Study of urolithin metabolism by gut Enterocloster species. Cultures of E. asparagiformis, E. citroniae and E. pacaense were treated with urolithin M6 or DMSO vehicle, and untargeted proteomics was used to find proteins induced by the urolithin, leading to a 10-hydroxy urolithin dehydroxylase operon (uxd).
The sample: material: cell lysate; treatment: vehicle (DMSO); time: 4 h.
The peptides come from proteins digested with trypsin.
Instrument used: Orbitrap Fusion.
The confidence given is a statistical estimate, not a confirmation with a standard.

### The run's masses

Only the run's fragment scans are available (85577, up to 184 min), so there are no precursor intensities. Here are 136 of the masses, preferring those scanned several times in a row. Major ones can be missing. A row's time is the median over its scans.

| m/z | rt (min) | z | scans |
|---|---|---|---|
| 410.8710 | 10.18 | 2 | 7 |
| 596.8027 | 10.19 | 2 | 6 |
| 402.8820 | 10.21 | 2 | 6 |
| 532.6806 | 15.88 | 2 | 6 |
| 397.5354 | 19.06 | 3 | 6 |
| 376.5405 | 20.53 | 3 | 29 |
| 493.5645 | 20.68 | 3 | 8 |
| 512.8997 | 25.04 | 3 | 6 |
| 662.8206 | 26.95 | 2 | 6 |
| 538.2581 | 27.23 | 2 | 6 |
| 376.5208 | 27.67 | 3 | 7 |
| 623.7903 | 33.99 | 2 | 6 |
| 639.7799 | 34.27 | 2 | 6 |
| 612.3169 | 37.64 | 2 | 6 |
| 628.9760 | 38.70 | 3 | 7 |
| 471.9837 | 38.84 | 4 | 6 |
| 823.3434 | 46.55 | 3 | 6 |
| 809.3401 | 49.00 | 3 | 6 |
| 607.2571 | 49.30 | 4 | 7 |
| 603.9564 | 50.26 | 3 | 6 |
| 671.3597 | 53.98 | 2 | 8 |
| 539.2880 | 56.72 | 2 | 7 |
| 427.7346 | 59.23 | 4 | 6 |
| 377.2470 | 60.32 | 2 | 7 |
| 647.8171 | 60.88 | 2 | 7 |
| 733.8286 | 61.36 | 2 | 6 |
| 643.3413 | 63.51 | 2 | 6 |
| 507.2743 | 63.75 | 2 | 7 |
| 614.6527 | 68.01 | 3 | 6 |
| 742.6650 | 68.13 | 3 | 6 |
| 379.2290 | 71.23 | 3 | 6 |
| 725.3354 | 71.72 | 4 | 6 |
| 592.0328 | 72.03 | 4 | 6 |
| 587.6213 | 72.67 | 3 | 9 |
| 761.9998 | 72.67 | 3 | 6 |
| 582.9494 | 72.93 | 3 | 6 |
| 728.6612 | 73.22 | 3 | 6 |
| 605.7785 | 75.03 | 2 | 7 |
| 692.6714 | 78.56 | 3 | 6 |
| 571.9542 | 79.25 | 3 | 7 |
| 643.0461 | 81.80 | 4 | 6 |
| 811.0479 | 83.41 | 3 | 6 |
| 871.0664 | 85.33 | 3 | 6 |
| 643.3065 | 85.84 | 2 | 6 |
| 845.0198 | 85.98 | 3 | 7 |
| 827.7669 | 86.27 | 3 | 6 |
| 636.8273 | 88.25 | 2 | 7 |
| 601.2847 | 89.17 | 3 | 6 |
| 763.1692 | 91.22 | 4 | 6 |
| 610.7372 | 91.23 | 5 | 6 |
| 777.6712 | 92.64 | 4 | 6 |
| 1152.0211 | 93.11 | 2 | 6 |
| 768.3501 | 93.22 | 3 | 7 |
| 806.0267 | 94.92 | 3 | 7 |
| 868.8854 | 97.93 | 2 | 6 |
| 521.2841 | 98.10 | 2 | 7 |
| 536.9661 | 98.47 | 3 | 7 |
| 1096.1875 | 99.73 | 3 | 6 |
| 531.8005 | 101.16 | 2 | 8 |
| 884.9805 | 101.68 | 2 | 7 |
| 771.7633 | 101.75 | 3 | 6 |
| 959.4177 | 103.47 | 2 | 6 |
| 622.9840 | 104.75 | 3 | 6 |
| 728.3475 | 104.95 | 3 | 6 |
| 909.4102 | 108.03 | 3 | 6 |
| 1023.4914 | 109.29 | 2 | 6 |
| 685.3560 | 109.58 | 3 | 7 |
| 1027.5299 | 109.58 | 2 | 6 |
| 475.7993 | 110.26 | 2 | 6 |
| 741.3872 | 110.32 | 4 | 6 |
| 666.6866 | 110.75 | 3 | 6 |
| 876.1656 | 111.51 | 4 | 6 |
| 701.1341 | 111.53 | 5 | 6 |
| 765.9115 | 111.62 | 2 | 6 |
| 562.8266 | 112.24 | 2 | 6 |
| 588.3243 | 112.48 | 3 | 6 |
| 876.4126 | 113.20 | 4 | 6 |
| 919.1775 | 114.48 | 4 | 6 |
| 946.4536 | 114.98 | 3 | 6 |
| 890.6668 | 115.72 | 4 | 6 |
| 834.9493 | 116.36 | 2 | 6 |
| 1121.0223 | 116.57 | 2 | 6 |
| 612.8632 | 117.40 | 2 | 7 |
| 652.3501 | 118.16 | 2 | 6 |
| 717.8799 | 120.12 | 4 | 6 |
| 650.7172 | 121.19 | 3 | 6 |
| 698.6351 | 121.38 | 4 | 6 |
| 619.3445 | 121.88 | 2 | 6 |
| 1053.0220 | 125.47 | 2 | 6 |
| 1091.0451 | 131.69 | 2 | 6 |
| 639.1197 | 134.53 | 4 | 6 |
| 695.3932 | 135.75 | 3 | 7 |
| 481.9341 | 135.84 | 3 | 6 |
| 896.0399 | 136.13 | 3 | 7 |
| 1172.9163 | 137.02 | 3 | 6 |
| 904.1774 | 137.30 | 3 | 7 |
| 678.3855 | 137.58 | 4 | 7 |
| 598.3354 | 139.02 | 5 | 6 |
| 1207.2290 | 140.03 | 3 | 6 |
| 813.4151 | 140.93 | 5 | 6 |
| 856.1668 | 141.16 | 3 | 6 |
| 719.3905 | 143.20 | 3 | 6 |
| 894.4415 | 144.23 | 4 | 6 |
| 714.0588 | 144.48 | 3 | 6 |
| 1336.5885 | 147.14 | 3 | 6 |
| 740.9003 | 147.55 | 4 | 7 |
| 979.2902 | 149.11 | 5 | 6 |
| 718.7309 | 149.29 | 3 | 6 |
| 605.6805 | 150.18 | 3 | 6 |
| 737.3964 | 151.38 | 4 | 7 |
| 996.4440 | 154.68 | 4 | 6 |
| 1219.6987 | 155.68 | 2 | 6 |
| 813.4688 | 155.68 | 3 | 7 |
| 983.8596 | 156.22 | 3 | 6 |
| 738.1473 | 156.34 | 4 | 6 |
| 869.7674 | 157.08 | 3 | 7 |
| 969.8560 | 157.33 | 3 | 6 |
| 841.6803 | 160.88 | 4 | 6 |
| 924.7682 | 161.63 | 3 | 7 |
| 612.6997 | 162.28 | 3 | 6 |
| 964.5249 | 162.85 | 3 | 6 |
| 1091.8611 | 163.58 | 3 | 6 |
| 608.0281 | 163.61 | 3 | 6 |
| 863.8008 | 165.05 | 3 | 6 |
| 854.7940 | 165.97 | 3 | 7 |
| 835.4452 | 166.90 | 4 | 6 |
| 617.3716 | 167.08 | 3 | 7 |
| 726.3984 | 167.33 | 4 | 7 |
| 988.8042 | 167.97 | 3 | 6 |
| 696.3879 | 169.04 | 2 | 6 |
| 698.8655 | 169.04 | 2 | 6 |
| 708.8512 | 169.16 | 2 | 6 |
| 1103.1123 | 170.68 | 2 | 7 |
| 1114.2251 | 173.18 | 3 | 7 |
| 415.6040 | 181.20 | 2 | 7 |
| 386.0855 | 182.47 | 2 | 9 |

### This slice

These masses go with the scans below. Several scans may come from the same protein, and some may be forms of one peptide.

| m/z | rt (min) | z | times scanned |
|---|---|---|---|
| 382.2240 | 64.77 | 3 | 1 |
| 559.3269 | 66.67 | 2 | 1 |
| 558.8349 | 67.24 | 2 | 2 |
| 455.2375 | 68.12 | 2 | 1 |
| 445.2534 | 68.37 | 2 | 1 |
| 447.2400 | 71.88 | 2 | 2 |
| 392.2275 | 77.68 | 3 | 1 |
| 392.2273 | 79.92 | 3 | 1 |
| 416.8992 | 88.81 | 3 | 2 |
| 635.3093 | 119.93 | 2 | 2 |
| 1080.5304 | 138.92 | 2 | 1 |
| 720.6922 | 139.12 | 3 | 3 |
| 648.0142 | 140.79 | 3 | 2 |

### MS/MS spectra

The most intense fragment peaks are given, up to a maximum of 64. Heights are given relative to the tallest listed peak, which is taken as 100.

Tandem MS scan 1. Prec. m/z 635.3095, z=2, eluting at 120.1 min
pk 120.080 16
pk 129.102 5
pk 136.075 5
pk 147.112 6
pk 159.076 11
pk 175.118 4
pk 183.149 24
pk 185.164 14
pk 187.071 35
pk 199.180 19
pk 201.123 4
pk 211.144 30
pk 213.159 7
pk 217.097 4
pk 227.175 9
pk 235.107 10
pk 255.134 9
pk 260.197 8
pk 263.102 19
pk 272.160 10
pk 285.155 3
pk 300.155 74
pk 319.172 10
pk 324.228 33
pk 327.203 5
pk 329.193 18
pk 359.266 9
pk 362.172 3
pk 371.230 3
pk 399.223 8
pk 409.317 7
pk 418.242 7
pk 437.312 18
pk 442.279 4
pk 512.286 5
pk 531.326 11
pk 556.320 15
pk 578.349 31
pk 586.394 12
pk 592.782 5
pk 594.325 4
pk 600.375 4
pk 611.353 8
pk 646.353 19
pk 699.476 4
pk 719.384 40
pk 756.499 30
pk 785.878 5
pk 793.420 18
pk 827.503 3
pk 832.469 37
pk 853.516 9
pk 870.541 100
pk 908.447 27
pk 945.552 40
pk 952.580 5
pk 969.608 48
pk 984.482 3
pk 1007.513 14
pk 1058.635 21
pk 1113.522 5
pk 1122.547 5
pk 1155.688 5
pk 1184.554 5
Top candidate: FDVDFDLVSGR
Match confidence: very strong
Close rivals: none in contention
From: HPr family phosphocarrier protein (ABID13_003796, A0A3E2VQS7, Enterocloster citroniae)
Peak labels: 175.118 [y1]; 319.172 [y3]; 418.242 [y4]; 531.326 [y5]; 646.353 [y6]; 793.420 [y7]; 908.447 [y8]; 1007.513 [y9]; 1122.547 [y10]; 263.102 [b2]; 362.172 [b3]; 235.107 [a2]; 120.080 [imm F]
Further peaks fit a co-eluting peptide: IPILLYNIPGR (2+, m/z 634.89): 211.144 [b2]; 324.228 [b3]; 329.193 [y3]; 437.312 [b4]; 442.279 [y4]; 556.320 [y5]; 719.384 [y6]; 827.503 [b7]; 832.469 [y7]; 945.552 [y8]; 1058.635 [y9]; 1155.688 [y10]

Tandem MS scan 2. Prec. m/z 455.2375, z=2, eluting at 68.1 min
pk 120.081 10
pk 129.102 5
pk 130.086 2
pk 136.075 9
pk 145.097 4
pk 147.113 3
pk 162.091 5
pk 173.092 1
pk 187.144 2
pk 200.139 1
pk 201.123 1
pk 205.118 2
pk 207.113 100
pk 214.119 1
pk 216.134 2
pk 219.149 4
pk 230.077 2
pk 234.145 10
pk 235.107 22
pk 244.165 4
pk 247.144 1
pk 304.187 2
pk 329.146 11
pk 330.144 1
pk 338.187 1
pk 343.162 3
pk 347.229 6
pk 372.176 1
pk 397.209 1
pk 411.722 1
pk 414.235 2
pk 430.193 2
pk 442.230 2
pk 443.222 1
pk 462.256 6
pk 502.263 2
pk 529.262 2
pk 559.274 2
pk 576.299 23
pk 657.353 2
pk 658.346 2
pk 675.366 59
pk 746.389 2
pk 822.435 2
Top candidate: SFVNDLSK
Match confidence: very strong
Close rivals: none in contention
From: HPr family phosphocarrier protein (ABID13_003796, A0A3E2VQS7, Enterocloster citroniae)
Peak labels: 147.113 [y1]; 234.145 [y2]; 347.229 [y3]; 462.256 [y4]; 576.299 [y5]; 675.366 [y6]; 338.187 [y6²⁺]; 822.435 [y7]; 411.722 [y7²⁺]; 235.107 [b2]; 129.102 [y1-H2O]; 130.086 [y1-NH3]; 216.134 [y2-H2O]; 559.274 [y5-NH3]; 657.353 [y6-H2O]; 658.346 [y6-NH3]; 207.113 [a2]; 201.123 [internal-LS]; 214.119 [internal-VN]; 219.149 [internal-FV-CO]; 230.077 [internal-ND]; 247.144 [internal-FV]; 329.146 [internal-VND]; 343.162 [internal-NDL]; 430.193 [internal-NDLS]; 442.230 [internal-VNDL]; 120.081 [imm F]

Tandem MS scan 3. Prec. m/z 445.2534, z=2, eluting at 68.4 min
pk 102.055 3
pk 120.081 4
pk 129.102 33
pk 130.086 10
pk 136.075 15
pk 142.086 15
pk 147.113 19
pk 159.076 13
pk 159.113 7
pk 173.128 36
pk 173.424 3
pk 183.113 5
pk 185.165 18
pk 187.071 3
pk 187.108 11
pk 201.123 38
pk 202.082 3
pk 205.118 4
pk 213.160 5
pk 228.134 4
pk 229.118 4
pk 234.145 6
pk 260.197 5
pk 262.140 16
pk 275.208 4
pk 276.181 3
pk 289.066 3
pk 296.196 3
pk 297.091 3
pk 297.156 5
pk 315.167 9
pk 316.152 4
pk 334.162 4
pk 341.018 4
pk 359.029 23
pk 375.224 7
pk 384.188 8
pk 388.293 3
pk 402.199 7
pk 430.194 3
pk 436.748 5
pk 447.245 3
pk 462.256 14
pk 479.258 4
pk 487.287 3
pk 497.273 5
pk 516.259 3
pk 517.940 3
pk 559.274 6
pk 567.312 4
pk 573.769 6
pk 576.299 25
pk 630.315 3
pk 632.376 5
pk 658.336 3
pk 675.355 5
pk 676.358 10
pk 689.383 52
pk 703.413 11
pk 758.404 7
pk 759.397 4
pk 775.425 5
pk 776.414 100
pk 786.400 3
Top candidate: ISLNSIDK
Match confidence: very strong
Close rivals: none in contention
From: HPr family phosphocarrier protein (ABID13_003796, A0A3E2VQS7, Enterocloster citroniae)
Peak labels: 147.113 [y1]; 262.140 [y2]; 375.224 [y3]; 462.256 [y4]; 576.299 [y5]; 689.383 [y6]; 776.414 [y7]; 201.123 [b2]; 129.102 [y1-H2O]; 130.086 [y1-NH3]; 559.274 [y5-NH3]; 758.404 [y7-H2O]; 183.113 [b2-H2O]; 296.196 [b3-H2O]; 497.273 [b5-H2O]; 173.128 [a2]; 202.082 [internal-NS]; 228.134 [internal-LN]; 229.118 [internal-ID]; 297.156 [internal-SLN-H2O]; 315.167 [internal-SLN]; 316.152 [internal-SID]; 402.199 [internal-SLNS]; 430.194 [internal-NSID]

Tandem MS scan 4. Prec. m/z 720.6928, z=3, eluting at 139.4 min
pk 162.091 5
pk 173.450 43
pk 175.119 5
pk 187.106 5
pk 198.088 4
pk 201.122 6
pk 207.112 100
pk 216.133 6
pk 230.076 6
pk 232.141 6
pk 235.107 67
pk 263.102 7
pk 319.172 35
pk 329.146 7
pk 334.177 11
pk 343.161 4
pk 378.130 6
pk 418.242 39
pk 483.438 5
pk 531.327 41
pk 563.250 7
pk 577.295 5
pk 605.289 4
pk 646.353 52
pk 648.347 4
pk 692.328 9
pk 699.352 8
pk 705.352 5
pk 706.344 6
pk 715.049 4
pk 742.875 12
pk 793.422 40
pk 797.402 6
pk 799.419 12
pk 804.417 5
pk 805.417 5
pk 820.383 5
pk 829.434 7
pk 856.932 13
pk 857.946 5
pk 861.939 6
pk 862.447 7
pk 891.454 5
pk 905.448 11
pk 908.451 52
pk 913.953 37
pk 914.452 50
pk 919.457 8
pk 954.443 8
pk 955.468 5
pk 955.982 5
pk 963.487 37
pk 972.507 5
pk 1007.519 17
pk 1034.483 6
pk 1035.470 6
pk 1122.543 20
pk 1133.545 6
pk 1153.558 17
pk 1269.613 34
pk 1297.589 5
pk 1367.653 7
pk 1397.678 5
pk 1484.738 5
Relative to scan 1, the neutral mass is about 890.45 Da heavier. Shared peaks include scan 1's y3, y4, y5, y6, y7, y8, y9 and y10. Moved by the same mass: scan 1's b2 to 1153.558 (b10 here).
Top candidate: SFVNDLSKFDVDFDLVSGR
Match confidence: very strong
Close rivals: none in contention
From: HPr family phosphocarrier protein (ABID13_003796, A0A3E2VQS7, Enterocloster citroniae)
Peak labels: 175.119 [y1]; 232.141 [y2]; 319.172 [y3]; 418.242 [y4]; 531.327 [y5]; 646.353 [y6]; 793.422 [y7]; 908.451 [y8]; 1007.519 [y9]; 1122.543 [y10]; 1269.613 [y11]; 699.352 [y12²⁺]; 1484.738 [y13]; 742.875 [y13²⁺]; 799.419 [y14²⁺]; 856.932 [y15²⁺]; 913.953 [y16²⁺]; 963.487 [y17²⁺]; 235.107 [b2]; 334.177 [b3]; 563.250 [b5]; 891.454 [b8]; 1153.558 [b10]; 1367.653 [b12]; 905.448 [y16-NH3²⁺]; 207.112 [a2]; 187.106 [internal-VS]; 201.122 [internal-LS]; 216.133 [internal-SK]; 230.076 [internal-ND]; 263.102 [internal-FD]; 329.146 [internal-VND]; 343.161 [internal-NDL]; 378.130 [internal-DFD]; 914.452 [y16²⁺ isotope]

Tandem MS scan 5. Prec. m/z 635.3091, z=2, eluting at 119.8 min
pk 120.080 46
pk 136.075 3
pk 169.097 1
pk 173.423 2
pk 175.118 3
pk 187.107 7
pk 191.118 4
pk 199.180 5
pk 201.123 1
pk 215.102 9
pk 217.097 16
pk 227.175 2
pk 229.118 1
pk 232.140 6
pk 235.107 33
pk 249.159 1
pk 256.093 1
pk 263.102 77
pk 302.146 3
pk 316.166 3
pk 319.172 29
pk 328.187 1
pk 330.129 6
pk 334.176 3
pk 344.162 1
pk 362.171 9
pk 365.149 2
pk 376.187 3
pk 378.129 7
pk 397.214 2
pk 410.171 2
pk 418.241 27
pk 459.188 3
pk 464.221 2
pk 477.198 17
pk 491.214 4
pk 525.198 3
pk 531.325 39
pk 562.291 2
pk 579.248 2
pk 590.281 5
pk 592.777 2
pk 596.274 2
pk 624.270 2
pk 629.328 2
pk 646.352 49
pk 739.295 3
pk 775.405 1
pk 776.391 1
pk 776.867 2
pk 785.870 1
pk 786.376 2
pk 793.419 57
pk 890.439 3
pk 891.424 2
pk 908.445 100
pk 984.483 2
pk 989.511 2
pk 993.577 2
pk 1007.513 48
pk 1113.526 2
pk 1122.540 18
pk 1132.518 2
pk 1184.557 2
Same precursor as scan 1 and at about the same time. Shared peaks include that scan's y3, y4, y5, y6, y7, y8, y9 and y10.
Top candidate: FDVDFDLVSGR
Match confidence: very strong
Close rivals: none in contention
From: HPr family phosphocarrier protein (ABID13_003796, A0A3E2VQS7, Enterocloster citroniae)
Peak labels: 175.118 [y1]; 232.140 [y2]; 319.172 [y3]; 418.241 [y4]; 531.325 [y5]; 646.352 [y6]; 793.419 [y7]; 397.214 [y7²⁺]; 908.445 [y8]; 1007.513 [y9]; 1122.540 [y10]; 263.102 [b2]; 362.171 [b3]; 477.198 [b4]; 624.270 [b5]; 739.295 [b6]; 302.146 [y3-NH3]; 629.328 [y6-NH3]; 775.405 [y7-H2O]; 776.391 [y7-NH3]; 890.439 [y8-H2O]; 891.424 [y8-NH3]; 989.511 [y9-H2O]; 344.162 [b3-H2O]; 459.188 [b4-H2O]; 235.107 [a2]; 334.176 [a3]; 596.274 [a5]; 169.097 [internal-VS-H2O]; 187.107 [internal-VS]; 201.123 [internal-DL-CO]; 215.102 [internal-DV]; 229.118 [internal-DL]; 328.187 [internal-DLV]; 330.129 [internal-DVD]; 376.187 [internal-FDL]; 378.129 [internal-DFD]; 491.214 [internal-DFDL]; 120.080 [imm F]

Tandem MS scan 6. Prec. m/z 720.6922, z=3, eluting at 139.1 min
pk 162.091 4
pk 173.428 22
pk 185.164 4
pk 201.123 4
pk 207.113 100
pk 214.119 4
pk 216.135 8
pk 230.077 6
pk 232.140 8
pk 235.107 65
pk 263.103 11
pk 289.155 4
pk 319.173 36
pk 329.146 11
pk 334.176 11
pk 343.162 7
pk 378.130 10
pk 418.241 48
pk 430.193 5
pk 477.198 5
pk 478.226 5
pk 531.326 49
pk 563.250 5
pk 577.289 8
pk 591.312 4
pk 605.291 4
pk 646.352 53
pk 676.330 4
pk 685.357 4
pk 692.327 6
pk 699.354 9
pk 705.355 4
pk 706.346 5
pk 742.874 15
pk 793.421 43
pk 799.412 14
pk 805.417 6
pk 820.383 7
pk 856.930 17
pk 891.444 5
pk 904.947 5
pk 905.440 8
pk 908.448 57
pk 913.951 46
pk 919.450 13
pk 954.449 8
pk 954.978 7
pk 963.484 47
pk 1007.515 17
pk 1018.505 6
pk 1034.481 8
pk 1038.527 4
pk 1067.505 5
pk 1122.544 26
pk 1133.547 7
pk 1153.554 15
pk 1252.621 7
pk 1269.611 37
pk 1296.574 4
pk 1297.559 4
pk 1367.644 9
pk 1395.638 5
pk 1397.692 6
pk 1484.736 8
The same precursor as scan 4 and at about the same time. Recurring here: scan 4's y11, y12²⁺, y13, y13²⁺, y14²⁺, y15²⁺, y16²⁺ and y17²⁺.
Top candidate: SFVNDLSKFDVDFDLVSGR
Match confidence: very strong
Close rivals: none in contention
From: HPr family phosphocarrier protein (ABID13_003796, A0A3E2VQS7, Enterocloster citroniae)
Peak labels: 232.140 [y2]; 319.173 [y3]; 418.241 [y4]; 531.326 [y5]; 646.352 [y6]; 793.421 [y7]; 908.448 [y8]; 1007.515 [y9]; 1122.544 [y10]; 1269.611 [y11]; 699.354 [y12²⁺]; 1484.736 [y13]; 742.874 [y13²⁺]; 799.412 [y14²⁺]; 856.930 [y15²⁺]; 913.951 [y16²⁺]; 963.484 [y17²⁺]; 235.107 [b2]; 334.176 [b3]; 563.250 [b5]; 676.330 [b6]; 1038.527 [b9]; 1153.554 [b10]; 1252.621 [b11]; 1367.644 [b12]; 904.947 [y16-H2O²⁺]; 905.440 [y16-NH3²⁺]; 954.978 [y17-NH3²⁺]; 207.113 [a2]; 201.123 [internal-LS]; 214.119 [internal-VN]; 216.135 [internal-SK]; 230.077 [internal-ND]; 263.103 [internal-FD]; 329.146 [internal-VND]; 343.162 [internal-NDL]; 378.130 [internal-DFD]; 430.193 [internal-NDLS]; 477.198 [internal-FDVD]; 478.226 [internal-SKFD]

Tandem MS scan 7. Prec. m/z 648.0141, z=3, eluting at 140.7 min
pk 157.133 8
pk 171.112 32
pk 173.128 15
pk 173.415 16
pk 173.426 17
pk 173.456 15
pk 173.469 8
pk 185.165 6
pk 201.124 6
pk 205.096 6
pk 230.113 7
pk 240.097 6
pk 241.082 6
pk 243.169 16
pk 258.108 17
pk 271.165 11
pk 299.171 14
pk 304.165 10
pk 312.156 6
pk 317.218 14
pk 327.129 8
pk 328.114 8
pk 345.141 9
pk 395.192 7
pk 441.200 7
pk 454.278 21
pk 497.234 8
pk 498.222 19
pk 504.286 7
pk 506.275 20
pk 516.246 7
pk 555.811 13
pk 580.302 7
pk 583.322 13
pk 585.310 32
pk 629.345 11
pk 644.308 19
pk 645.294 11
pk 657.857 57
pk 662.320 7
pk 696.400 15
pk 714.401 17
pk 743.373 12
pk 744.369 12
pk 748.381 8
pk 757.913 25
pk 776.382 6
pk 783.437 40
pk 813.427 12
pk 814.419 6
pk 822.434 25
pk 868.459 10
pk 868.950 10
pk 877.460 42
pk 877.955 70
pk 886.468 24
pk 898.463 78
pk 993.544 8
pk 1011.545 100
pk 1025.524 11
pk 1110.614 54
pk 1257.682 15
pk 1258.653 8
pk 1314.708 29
Top candidate: AVQESLGFVLDSLEHGLK
Match confidence: very strong
Close rivals: none in contention
From: Molybdenum cofactor synthesis domain protein (CLOSTASPAR_03405, C0D2B6, [Clostridium] asparagiforme)
Peak labels: 317.218 [y3]; 454.278 [y4]; 583.322 [y5]; 696.400 [y6]; 783.437 [y7]; 898.463 [y8]; 1011.545 [y9]; 506.275 [y9²⁺]; 1110.614 [y10]; 555.811 [y10²⁺]; 1257.682 [y11]; 629.345 [y11²⁺]; 1314.708 [y12]; 657.857 [y12²⁺]; 714.401 [y13²⁺]; 757.913 [y14²⁺]; 822.434 [y15²⁺]; 886.468 [y16²⁺]; 171.112 [b2]; 299.171 [b3]; 243.169 [y2-NH3]; 993.544 [y9-H2O]; 877.460 [y16-H2O²⁺]; 877.955 [y16-NH3²⁺]; 497.234 [b5-H2O]; 498.222 [b5-NH3]; 814.419 [b8-H2O]; 173.128 [internal-SL-CO]; 201.124 [internal-SL]; 205.096 [internal-GF]; 230.113 [internal-QE-CO]; 240.097 [internal-QE-H2O]; 258.108 [internal-QE]; 304.165 [internal-GFV]; 327.129 [internal-QES-H2O]; 345.141 [internal-QES]

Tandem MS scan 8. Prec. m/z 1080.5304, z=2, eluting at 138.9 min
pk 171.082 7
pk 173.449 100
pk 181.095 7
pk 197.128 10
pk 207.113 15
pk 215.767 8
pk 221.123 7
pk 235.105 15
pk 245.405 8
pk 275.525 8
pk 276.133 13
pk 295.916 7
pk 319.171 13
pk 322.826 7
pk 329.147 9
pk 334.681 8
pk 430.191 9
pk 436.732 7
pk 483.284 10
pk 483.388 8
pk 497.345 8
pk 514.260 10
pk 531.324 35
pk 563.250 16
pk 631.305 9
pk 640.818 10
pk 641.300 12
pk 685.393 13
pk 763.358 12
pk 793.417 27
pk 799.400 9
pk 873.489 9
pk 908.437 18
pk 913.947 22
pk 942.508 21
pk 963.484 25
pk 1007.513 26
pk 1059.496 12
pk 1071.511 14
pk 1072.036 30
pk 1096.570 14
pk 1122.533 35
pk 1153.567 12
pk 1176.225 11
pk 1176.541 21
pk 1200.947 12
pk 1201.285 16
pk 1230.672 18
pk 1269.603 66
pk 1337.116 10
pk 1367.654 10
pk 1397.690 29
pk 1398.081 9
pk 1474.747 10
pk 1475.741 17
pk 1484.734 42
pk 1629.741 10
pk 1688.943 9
Same neutral mass as scan 6, in a different charge state and at about the same time. The peaks in common include scan 6's y8, y9, y10, y11, y13, y14²⁺, y16²⁺ and y17²⁺.
Top candidate: SFVNDLSKFDVDFDLVSGR
Match confidence: very strong
Close rivals: none in contention
From: HPr family phosphocarrier protein (ABID13_003796, A0A3E2VQS7, Enterocloster citroniae)
Peak labels: 319.171 [y3]; 531.324 [y5]; 793.417 [y7]; 908.437 [y8]; 1007.513 [y9]; 1122.533 [y10]; 1269.603 [y11]; 1397.690 [y12]; 1484.734 [y13]; 799.400 [y14²⁺]; 913.947 [y16²⁺]; 963.484 [y17²⁺]; 235.105 [b2]; 563.250 [b5]; 763.358 [b7]; 1153.567 [b10]; 1367.654 [b12]; 1629.741 [b14]; 207.113 [a2]; 1071.511 [precursor-H2O²⁺]; 1072.036 [precursor-NH3²⁺]; 329.147 [internal-VND]; 430.191 [internal-NDLS]

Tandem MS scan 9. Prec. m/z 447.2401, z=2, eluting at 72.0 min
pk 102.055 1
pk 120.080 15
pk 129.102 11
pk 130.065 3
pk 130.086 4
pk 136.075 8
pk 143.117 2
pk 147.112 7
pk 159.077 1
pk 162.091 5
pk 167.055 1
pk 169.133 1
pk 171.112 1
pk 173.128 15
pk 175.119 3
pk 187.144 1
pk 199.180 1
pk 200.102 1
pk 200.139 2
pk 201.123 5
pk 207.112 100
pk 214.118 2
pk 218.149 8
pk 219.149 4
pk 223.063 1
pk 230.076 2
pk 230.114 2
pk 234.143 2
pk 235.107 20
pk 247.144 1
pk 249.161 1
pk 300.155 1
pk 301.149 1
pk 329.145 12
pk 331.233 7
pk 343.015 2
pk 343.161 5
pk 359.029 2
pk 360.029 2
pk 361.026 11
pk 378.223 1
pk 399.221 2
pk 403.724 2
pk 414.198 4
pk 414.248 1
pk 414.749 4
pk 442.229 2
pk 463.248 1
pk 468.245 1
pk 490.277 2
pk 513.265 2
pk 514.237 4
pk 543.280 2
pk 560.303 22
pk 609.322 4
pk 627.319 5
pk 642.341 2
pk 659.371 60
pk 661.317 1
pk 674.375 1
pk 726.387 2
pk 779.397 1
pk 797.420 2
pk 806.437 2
Top candidate: SFVNDLAK
Match confidence: very strong
Close rivals: none in contention
From: a variant or close relative of HPr family phosphocarrier protein (ABID13_003796, A0A3E2VQS7, Enterocloster citroniae)
Peak labels: 147.112 [y1]; 218.149 [y2]; 331.233 [y3]; 560.303 [y5]; 659.371 [y6]; 806.437 [y7]; 403.724 [y7²⁺]; 235.107 [b2]; 129.102 [y1-H2O]; 130.086 [y1-NH3]; 200.139 [y2-H2O]; 201.123 [y2-NH3]; 543.280 [y5-NH3]; 642.341 [y6-NH3]; 207.112 [a2]; 214.118 [internal-VN]; 219.149 [internal-FV-CO]; 230.076 [internal-ND]; 247.144 [internal-FV]; 300.155 [internal-DLA]; 329.145 [internal-VND]; 343.161 [internal-NDL]; 414.198 [internal-NDLA]; 442.229 [internal-VNDL]; 120.080 [imm F]

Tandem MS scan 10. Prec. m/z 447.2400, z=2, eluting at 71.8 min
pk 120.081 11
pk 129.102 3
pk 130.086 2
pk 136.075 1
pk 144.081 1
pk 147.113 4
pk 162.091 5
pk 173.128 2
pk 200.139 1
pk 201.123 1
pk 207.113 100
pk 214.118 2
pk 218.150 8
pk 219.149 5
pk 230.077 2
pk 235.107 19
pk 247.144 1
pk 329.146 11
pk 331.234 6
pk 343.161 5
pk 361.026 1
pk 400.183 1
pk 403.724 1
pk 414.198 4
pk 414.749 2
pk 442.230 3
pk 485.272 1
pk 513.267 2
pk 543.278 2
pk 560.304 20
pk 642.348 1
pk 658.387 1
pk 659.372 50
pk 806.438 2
Same precursor as scan 9 and at about the same time. Shared peaks include that scan's b2, y1, y2, y3, y5, y6, y7 and y7²⁺.
Top candidate: SFVNDLAK
Match confidence: very strong
Close rivals: none in contention
From: a variant or close relative of HPr family phosphocarrier protein (ABID13_003796, A0A3E2VQS7, Enterocloster citroniae)
Peak labels: 147.113 [y1]; 218.150 [y2]; 331.234 [y3]; 560.304 [y5]; 659.372 [y6]; 806.438 [y7]; 403.724 [y7²⁺]; 235.107 [b2]; 129.102 [y1-H2O]; 130.086 [y1-NH3]; 200.139 [y2-H2O]; 201.123 [y2-NH3]; 543.278 [y5-NH3]; 642.348 [y6-NH3]; 207.113 [a2]; 214.118 [internal-VN]; 219.149 [internal-FV-CO]; 230.077 [internal-ND]; 247.144 [internal-FV]; 329.146 [internal-VND]; 343.161 [internal-NDL]; 414.198 [internal-NDLA]; 442.230 [internal-VNDL]; 120.081 [imm F]

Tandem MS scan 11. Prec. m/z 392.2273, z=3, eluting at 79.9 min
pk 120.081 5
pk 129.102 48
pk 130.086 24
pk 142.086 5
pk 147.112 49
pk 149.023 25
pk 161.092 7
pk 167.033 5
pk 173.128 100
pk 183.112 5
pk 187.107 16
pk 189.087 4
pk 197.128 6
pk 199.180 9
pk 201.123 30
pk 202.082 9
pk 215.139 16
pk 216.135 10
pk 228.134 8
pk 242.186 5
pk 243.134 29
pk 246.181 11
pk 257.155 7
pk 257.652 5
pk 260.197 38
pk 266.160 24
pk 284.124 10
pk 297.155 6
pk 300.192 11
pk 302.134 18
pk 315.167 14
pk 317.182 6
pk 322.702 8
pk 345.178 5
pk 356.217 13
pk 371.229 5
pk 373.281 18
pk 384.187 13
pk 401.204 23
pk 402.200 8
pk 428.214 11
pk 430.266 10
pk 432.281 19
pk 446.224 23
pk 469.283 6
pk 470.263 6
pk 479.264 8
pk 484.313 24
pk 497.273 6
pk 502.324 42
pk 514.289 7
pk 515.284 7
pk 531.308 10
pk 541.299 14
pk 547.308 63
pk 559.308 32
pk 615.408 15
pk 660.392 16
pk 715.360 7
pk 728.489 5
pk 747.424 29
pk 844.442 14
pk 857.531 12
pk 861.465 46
Compared with scan 3, the neutral mass is about 285.17 Da heavier. The peaks in common include that scan's b2 and y1. Moved by the same mass: scan 3's y2 to 547.308 (y4 here), y3 to 660.392 (y5 here), y4 to 747.424 (y6 here), y5 to 861.465 (y7 here).
Top candidate: ISLNSIDK(+58.01)VK
Match confidence: moderate
Close rivals: none in contention
From: HPr family phosphocarrier protein (ABID13_003796, A0A3E2VQS7, Enterocloster citroniae), if the peptide is right
Peak labels: 147.112 [y1]; 246.181 [y2]; 432.281 [y3]; 547.308 [y4]; 660.392 [y5]; 747.424 [y6]; 861.465 [y7]; 201.123 [b2]; 515.284 [b5]; 129.102 [y1-H2O]; 130.086 [y1-NH3]; 844.442 [y7-NH3]; 479.264 [y8-NH3²⁺]; 183.112 [b2-H2O]; 497.273 [b5-H2O]; 173.128 [a2]; 297.155 [internal-SLN-H2O]; 315.167 [internal-SLN]; 401.204 [internal-DK(+58.01)V]; 402.200 [internal-SLNS]; 514.289 [internal-IDK(+58.01)V]

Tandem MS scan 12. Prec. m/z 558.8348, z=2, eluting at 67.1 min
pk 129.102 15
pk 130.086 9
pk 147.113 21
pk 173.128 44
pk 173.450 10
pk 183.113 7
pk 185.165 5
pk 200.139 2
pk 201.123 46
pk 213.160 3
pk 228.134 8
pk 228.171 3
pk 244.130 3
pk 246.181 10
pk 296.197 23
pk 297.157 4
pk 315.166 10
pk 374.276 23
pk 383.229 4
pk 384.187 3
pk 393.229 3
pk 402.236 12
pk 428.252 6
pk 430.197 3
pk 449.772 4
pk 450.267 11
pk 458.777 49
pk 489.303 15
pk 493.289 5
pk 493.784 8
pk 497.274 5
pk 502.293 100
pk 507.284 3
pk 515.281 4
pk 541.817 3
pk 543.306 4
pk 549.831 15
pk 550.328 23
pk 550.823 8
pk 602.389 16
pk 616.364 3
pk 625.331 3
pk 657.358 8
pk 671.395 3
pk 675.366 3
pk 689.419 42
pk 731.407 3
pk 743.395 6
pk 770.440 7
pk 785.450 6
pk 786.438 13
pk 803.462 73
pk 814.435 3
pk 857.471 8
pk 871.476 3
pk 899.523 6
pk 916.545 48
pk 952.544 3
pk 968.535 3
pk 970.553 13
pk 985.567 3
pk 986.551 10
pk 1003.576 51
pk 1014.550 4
Compared with scan 3, the neutral mass is about 227.16 Da heavier. The peaks in common include scan 3's b2 and y1. Shifted by that mass: scan 3's y2 to 489.303 (y4 here), y3 to 602.389 (y5 here), y4 to 689.419 (y6 here), y5 to 803.462 (y7 here), y6 to 916.545 (y8 here).
Top candidate: ISLNSIDKVK
Match confidence: very strong
Close rivals: none in contention
From: HPr family phosphocarrier protein (ABID13_003796, A0A3E2VQS7, Enterocloster citroniae)
Peak labels: 147.113 [y1]; 246.181 [y2]; 374.276 [y3]; 489.303 [y4]; 602.389 [y5]; 689.419 [y6]; 803.462 [y7]; 402.236 [y7²⁺]; 916.545 [y8]; 458.777 [y8²⁺]; 1003.576 [y9]; 502.293 [y9²⁺]; 201.123 [b2]; 428.252 [b4]; 515.281 [b5]; 743.395 [b7]; 970.553 [b9]; 129.102 [y1-H2O]; 130.086 [y1-NH3]; 228.171 [y2-H2O]; 785.450 [y7-H2O]; 786.438 [y7-NH3]; 393.229 [y7-H2O²⁺]; 899.523 [y8-NH3]; 449.772 [y8-H2O²⁺]; 450.267 [y8-NH3²⁺]; 985.567 [y9-H2O]; 986.551 [y9-NH3]; 493.289 [y9-H2O²⁺]; 493.784 [y9-NH3²⁺]; 183.113 [b2-H2O]; 296.197 [b3-H2O]; 497.274 [b5-H2O]; 952.544 [b9-H2O]; 173.128 [a2]; 549.831 [precursor-H2O²⁺]; 550.328 [precursor-NH3²⁺]; 200.139 [internal-LN-CO]; 228.134 [internal-LN]; 244.130 [internal-DK]; 297.157 [internal-SLN-H2O]; 315.166 [internal-SLN]; 430.197 [internal-NSID]

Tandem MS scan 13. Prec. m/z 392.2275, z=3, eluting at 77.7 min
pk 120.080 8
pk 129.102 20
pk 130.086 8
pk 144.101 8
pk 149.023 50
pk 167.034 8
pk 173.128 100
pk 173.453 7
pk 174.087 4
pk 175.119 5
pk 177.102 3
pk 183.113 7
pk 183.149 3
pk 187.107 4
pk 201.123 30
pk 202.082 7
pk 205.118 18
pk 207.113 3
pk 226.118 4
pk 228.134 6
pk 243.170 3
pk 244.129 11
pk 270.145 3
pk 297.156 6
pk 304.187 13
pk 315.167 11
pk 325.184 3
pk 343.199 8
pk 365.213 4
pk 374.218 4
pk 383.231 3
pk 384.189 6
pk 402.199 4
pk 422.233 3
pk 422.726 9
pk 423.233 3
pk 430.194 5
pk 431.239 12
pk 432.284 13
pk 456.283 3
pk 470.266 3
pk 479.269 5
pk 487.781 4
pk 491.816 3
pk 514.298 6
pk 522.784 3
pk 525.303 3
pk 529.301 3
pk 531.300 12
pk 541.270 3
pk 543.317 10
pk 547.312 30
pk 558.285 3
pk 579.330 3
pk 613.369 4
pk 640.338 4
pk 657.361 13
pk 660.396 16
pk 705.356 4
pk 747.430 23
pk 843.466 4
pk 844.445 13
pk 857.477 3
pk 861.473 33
Top candidate: none found

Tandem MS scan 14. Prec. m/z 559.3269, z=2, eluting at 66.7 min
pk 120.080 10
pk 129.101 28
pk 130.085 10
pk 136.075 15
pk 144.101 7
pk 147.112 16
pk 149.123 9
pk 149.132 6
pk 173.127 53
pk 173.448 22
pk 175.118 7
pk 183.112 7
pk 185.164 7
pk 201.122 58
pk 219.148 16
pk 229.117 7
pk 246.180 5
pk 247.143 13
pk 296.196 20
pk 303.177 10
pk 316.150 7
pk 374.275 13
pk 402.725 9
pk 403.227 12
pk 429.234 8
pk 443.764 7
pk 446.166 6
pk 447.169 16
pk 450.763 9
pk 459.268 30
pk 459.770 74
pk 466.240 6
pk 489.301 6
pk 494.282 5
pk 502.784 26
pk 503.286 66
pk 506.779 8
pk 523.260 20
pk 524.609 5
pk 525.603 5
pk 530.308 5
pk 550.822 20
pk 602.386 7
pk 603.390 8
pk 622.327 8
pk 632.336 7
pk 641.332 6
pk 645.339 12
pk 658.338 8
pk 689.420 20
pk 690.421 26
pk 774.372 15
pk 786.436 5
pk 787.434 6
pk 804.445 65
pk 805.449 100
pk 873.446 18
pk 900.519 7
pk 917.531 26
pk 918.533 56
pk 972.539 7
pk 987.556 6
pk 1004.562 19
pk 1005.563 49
Compared with scan 12, this peptide measures about 0.98 Da heavier. Recurring here: that scan's b2, y1, y2, y3, y4, y5 and y6. Moved by the same mass, divided by the ion's charge: that scan's b4 to 429.234, y7 to 804.445, y7²⁺ to 402.725, y8 to 917.531, y8²⁺ to 459.268.
Top candidate: ISLN(+0.98)SIDKVK
Match confidence: very strong
Close rivals: none in contention
From: HPr family phosphocarrier protein (ABID13_003796, A0A3E2VQS7, Enterocloster citroniae)
Peak labels: 147.112 [y1]; 246.180 [y2]; 374.275 [y3]; 489.301 [y4]; 602.386 [y5]; 689.420 [y6]; 804.445 [y7]; 402.725 [y7²⁺]; 917.531 [y8]; 459.268 [y8²⁺]; 1004.562 [y9]; 502.784 [y9²⁺]; 201.122 [b2]; 429.234 [b4]; 129.101 [y1-H2O]; 130.085 [y1-NH3]; 786.436 [y7-H2O]; 183.112 [b2-H2O]; 296.196 [b3-H2O]; 173.127 [a2]; 316.150 [internal-SLN(+0.98)]

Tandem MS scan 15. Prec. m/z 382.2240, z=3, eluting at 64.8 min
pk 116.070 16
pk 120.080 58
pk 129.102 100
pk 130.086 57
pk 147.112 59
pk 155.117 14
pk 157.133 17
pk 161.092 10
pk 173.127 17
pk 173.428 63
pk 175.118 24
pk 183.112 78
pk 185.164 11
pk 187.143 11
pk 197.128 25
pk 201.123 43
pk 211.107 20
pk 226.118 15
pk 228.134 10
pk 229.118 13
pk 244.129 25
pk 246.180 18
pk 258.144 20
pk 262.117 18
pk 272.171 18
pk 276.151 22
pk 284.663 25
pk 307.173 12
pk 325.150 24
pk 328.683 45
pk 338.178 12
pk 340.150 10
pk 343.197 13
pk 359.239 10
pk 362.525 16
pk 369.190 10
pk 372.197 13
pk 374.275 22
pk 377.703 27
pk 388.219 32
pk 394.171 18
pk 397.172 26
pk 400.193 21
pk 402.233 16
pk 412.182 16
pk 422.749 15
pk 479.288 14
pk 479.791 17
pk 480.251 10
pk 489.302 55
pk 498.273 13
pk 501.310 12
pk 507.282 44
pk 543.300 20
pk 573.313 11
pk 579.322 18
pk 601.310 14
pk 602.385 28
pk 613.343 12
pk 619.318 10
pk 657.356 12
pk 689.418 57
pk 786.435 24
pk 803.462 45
Relative to scan 12, the neutral mass is about 28.00 Da heavier. Shared peaks include scan 12's y1, y2, y3, y4, y5, y6, y7 and y7²⁺. Shifted by that mass: scan 12's b2 to 229.118.
Top candidate: (+27.99)-ISLNSIDKVK
Match confidence: moderate
Close rivals: IS(+27.99)LNSIDKVK (very weak)
These differ only in where the modification sits.
From: HPr family phosphocarrier protein (ABID13_003796, A0A3E2VQS7, Enterocloster citroniae)
Peak labels for the leading candidate: 147.112 [y1]; 246.180 [y2]; 374.275 [y3]; 489.302 [y4]; 602.385 [y5]; 689.418 [y6]; 803.462 [y7]; 402.233 [y7²⁺]; 229.118 [b2]; 129.102 [y1-H2O]; 130.086 [y1-NH3]; 786.435 [y7-NH3]; 211.107 [b2-H2O]; 201.123 [a2]; 343.197 [internal-DKV]

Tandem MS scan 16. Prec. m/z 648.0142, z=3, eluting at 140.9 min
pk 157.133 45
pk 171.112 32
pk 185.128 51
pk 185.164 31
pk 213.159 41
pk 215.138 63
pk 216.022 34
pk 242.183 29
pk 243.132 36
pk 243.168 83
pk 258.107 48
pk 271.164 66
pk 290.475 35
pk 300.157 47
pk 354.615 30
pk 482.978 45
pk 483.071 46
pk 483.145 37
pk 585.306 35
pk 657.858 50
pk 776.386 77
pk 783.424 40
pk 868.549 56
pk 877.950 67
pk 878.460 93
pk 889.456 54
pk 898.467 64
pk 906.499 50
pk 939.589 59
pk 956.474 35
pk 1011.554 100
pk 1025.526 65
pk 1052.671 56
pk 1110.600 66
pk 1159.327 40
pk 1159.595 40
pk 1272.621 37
The same precursor as scan 7 and at about the same time. Recurring here: scan 7's b2, y7, y8, y9, y10 and y12²⁺.
Top candidate: AVQESLGFVLDSLEHGLK
Match confidence: strong
Close rivals: none in contention
From: Molybdenum cofactor synthesis domain protein (CLOSTASPAR_03405, C0D2B6, [Clostridium] asparagiforme)
Peak labels: 783.424 [y7]; 898.467 [y8]; 1011.554 [y9]; 1110.600 [y10]; 657.858 [y12²⁺]; 171.112 [b2]; 1159.595 [b11]; 243.168 [y2-NH3]; 877.950 [y16-NH3²⁺]; 889.456 [b17-H2O²⁺]

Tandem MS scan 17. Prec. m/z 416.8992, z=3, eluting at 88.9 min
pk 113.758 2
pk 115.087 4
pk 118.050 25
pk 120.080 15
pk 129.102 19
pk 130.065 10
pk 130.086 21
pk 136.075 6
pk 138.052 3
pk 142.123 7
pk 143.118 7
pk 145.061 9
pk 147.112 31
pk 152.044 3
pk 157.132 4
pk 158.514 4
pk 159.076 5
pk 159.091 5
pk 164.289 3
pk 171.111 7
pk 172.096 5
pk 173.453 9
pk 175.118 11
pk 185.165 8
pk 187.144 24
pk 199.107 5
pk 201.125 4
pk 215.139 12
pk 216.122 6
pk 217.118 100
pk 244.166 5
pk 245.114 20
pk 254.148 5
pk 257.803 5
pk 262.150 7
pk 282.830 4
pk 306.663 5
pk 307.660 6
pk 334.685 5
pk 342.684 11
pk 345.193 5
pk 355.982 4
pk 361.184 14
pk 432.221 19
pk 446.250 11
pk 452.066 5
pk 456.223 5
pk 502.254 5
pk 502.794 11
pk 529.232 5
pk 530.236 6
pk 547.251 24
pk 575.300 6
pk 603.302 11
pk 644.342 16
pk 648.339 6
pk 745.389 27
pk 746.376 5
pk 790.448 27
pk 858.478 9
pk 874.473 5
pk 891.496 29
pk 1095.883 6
Top candidate: not identified

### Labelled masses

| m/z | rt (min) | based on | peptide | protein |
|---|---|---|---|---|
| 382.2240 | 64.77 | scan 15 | (+27.99)-ISLNSIDKVK (site uncertain) | HPr family phosphocarrier protein (A0A3E2VQS7) |
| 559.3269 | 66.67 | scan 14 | ISLN(+0.98)SIDKVK | HPr family phosphocarrier protein (A0A3E2VQS7) |
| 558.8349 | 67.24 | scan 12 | ISLNSIDKVK | HPr family phosphocarrier protein (A0A3E2VQS7) |
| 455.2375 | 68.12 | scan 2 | SFVNDLSK | HPr family phosphocarrier protein (A0A3E2VQS7) |
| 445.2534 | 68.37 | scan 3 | ISLNSIDK | HPr family phosphocarrier protein (A0A3E2VQS7) |
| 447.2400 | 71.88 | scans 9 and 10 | SFVNDLAK | a variant or close relative of HPr family phosphocarrier protein (A0A3E2VQS7) |
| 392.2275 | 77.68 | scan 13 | not assigned | - |
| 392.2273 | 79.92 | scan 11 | ISLNSIDK(+58.01)VK (uncertain) | HPr family phosphocarrier protein (A0A3E2VQS7), if the peptide is right |
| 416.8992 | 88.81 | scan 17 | not assigned | - |
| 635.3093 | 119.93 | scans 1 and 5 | FDVDFDLVSGR | HPr family phosphocarrier protein (A0A3E2VQS7) |
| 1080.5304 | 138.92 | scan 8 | SFVNDLSKFDVDFDLVSGR | HPr family phosphocarrier protein (A0A3E2VQS7) |
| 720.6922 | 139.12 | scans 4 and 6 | SFVNDLSKFDVDFDLVSGR | HPr family phosphocarrier protein (A0A3E2VQS7) |
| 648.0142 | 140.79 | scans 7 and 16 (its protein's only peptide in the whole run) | AVQESLGFVLDSLEHGLK | Molybdenum cofactor synthesis domain protein (C0D2B6) (rests on one peptide) |

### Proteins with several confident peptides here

- Scans 1, 2, 3, 4, 5, 6, 8, 9, 10, 12, 14 and 15: 6 peptides of HPr family phosphocarrier protein (ABID13_003796, A0A3E2VQS7, Enterocloster citroniae) or of its close relatives. Scan 11 may belong here too.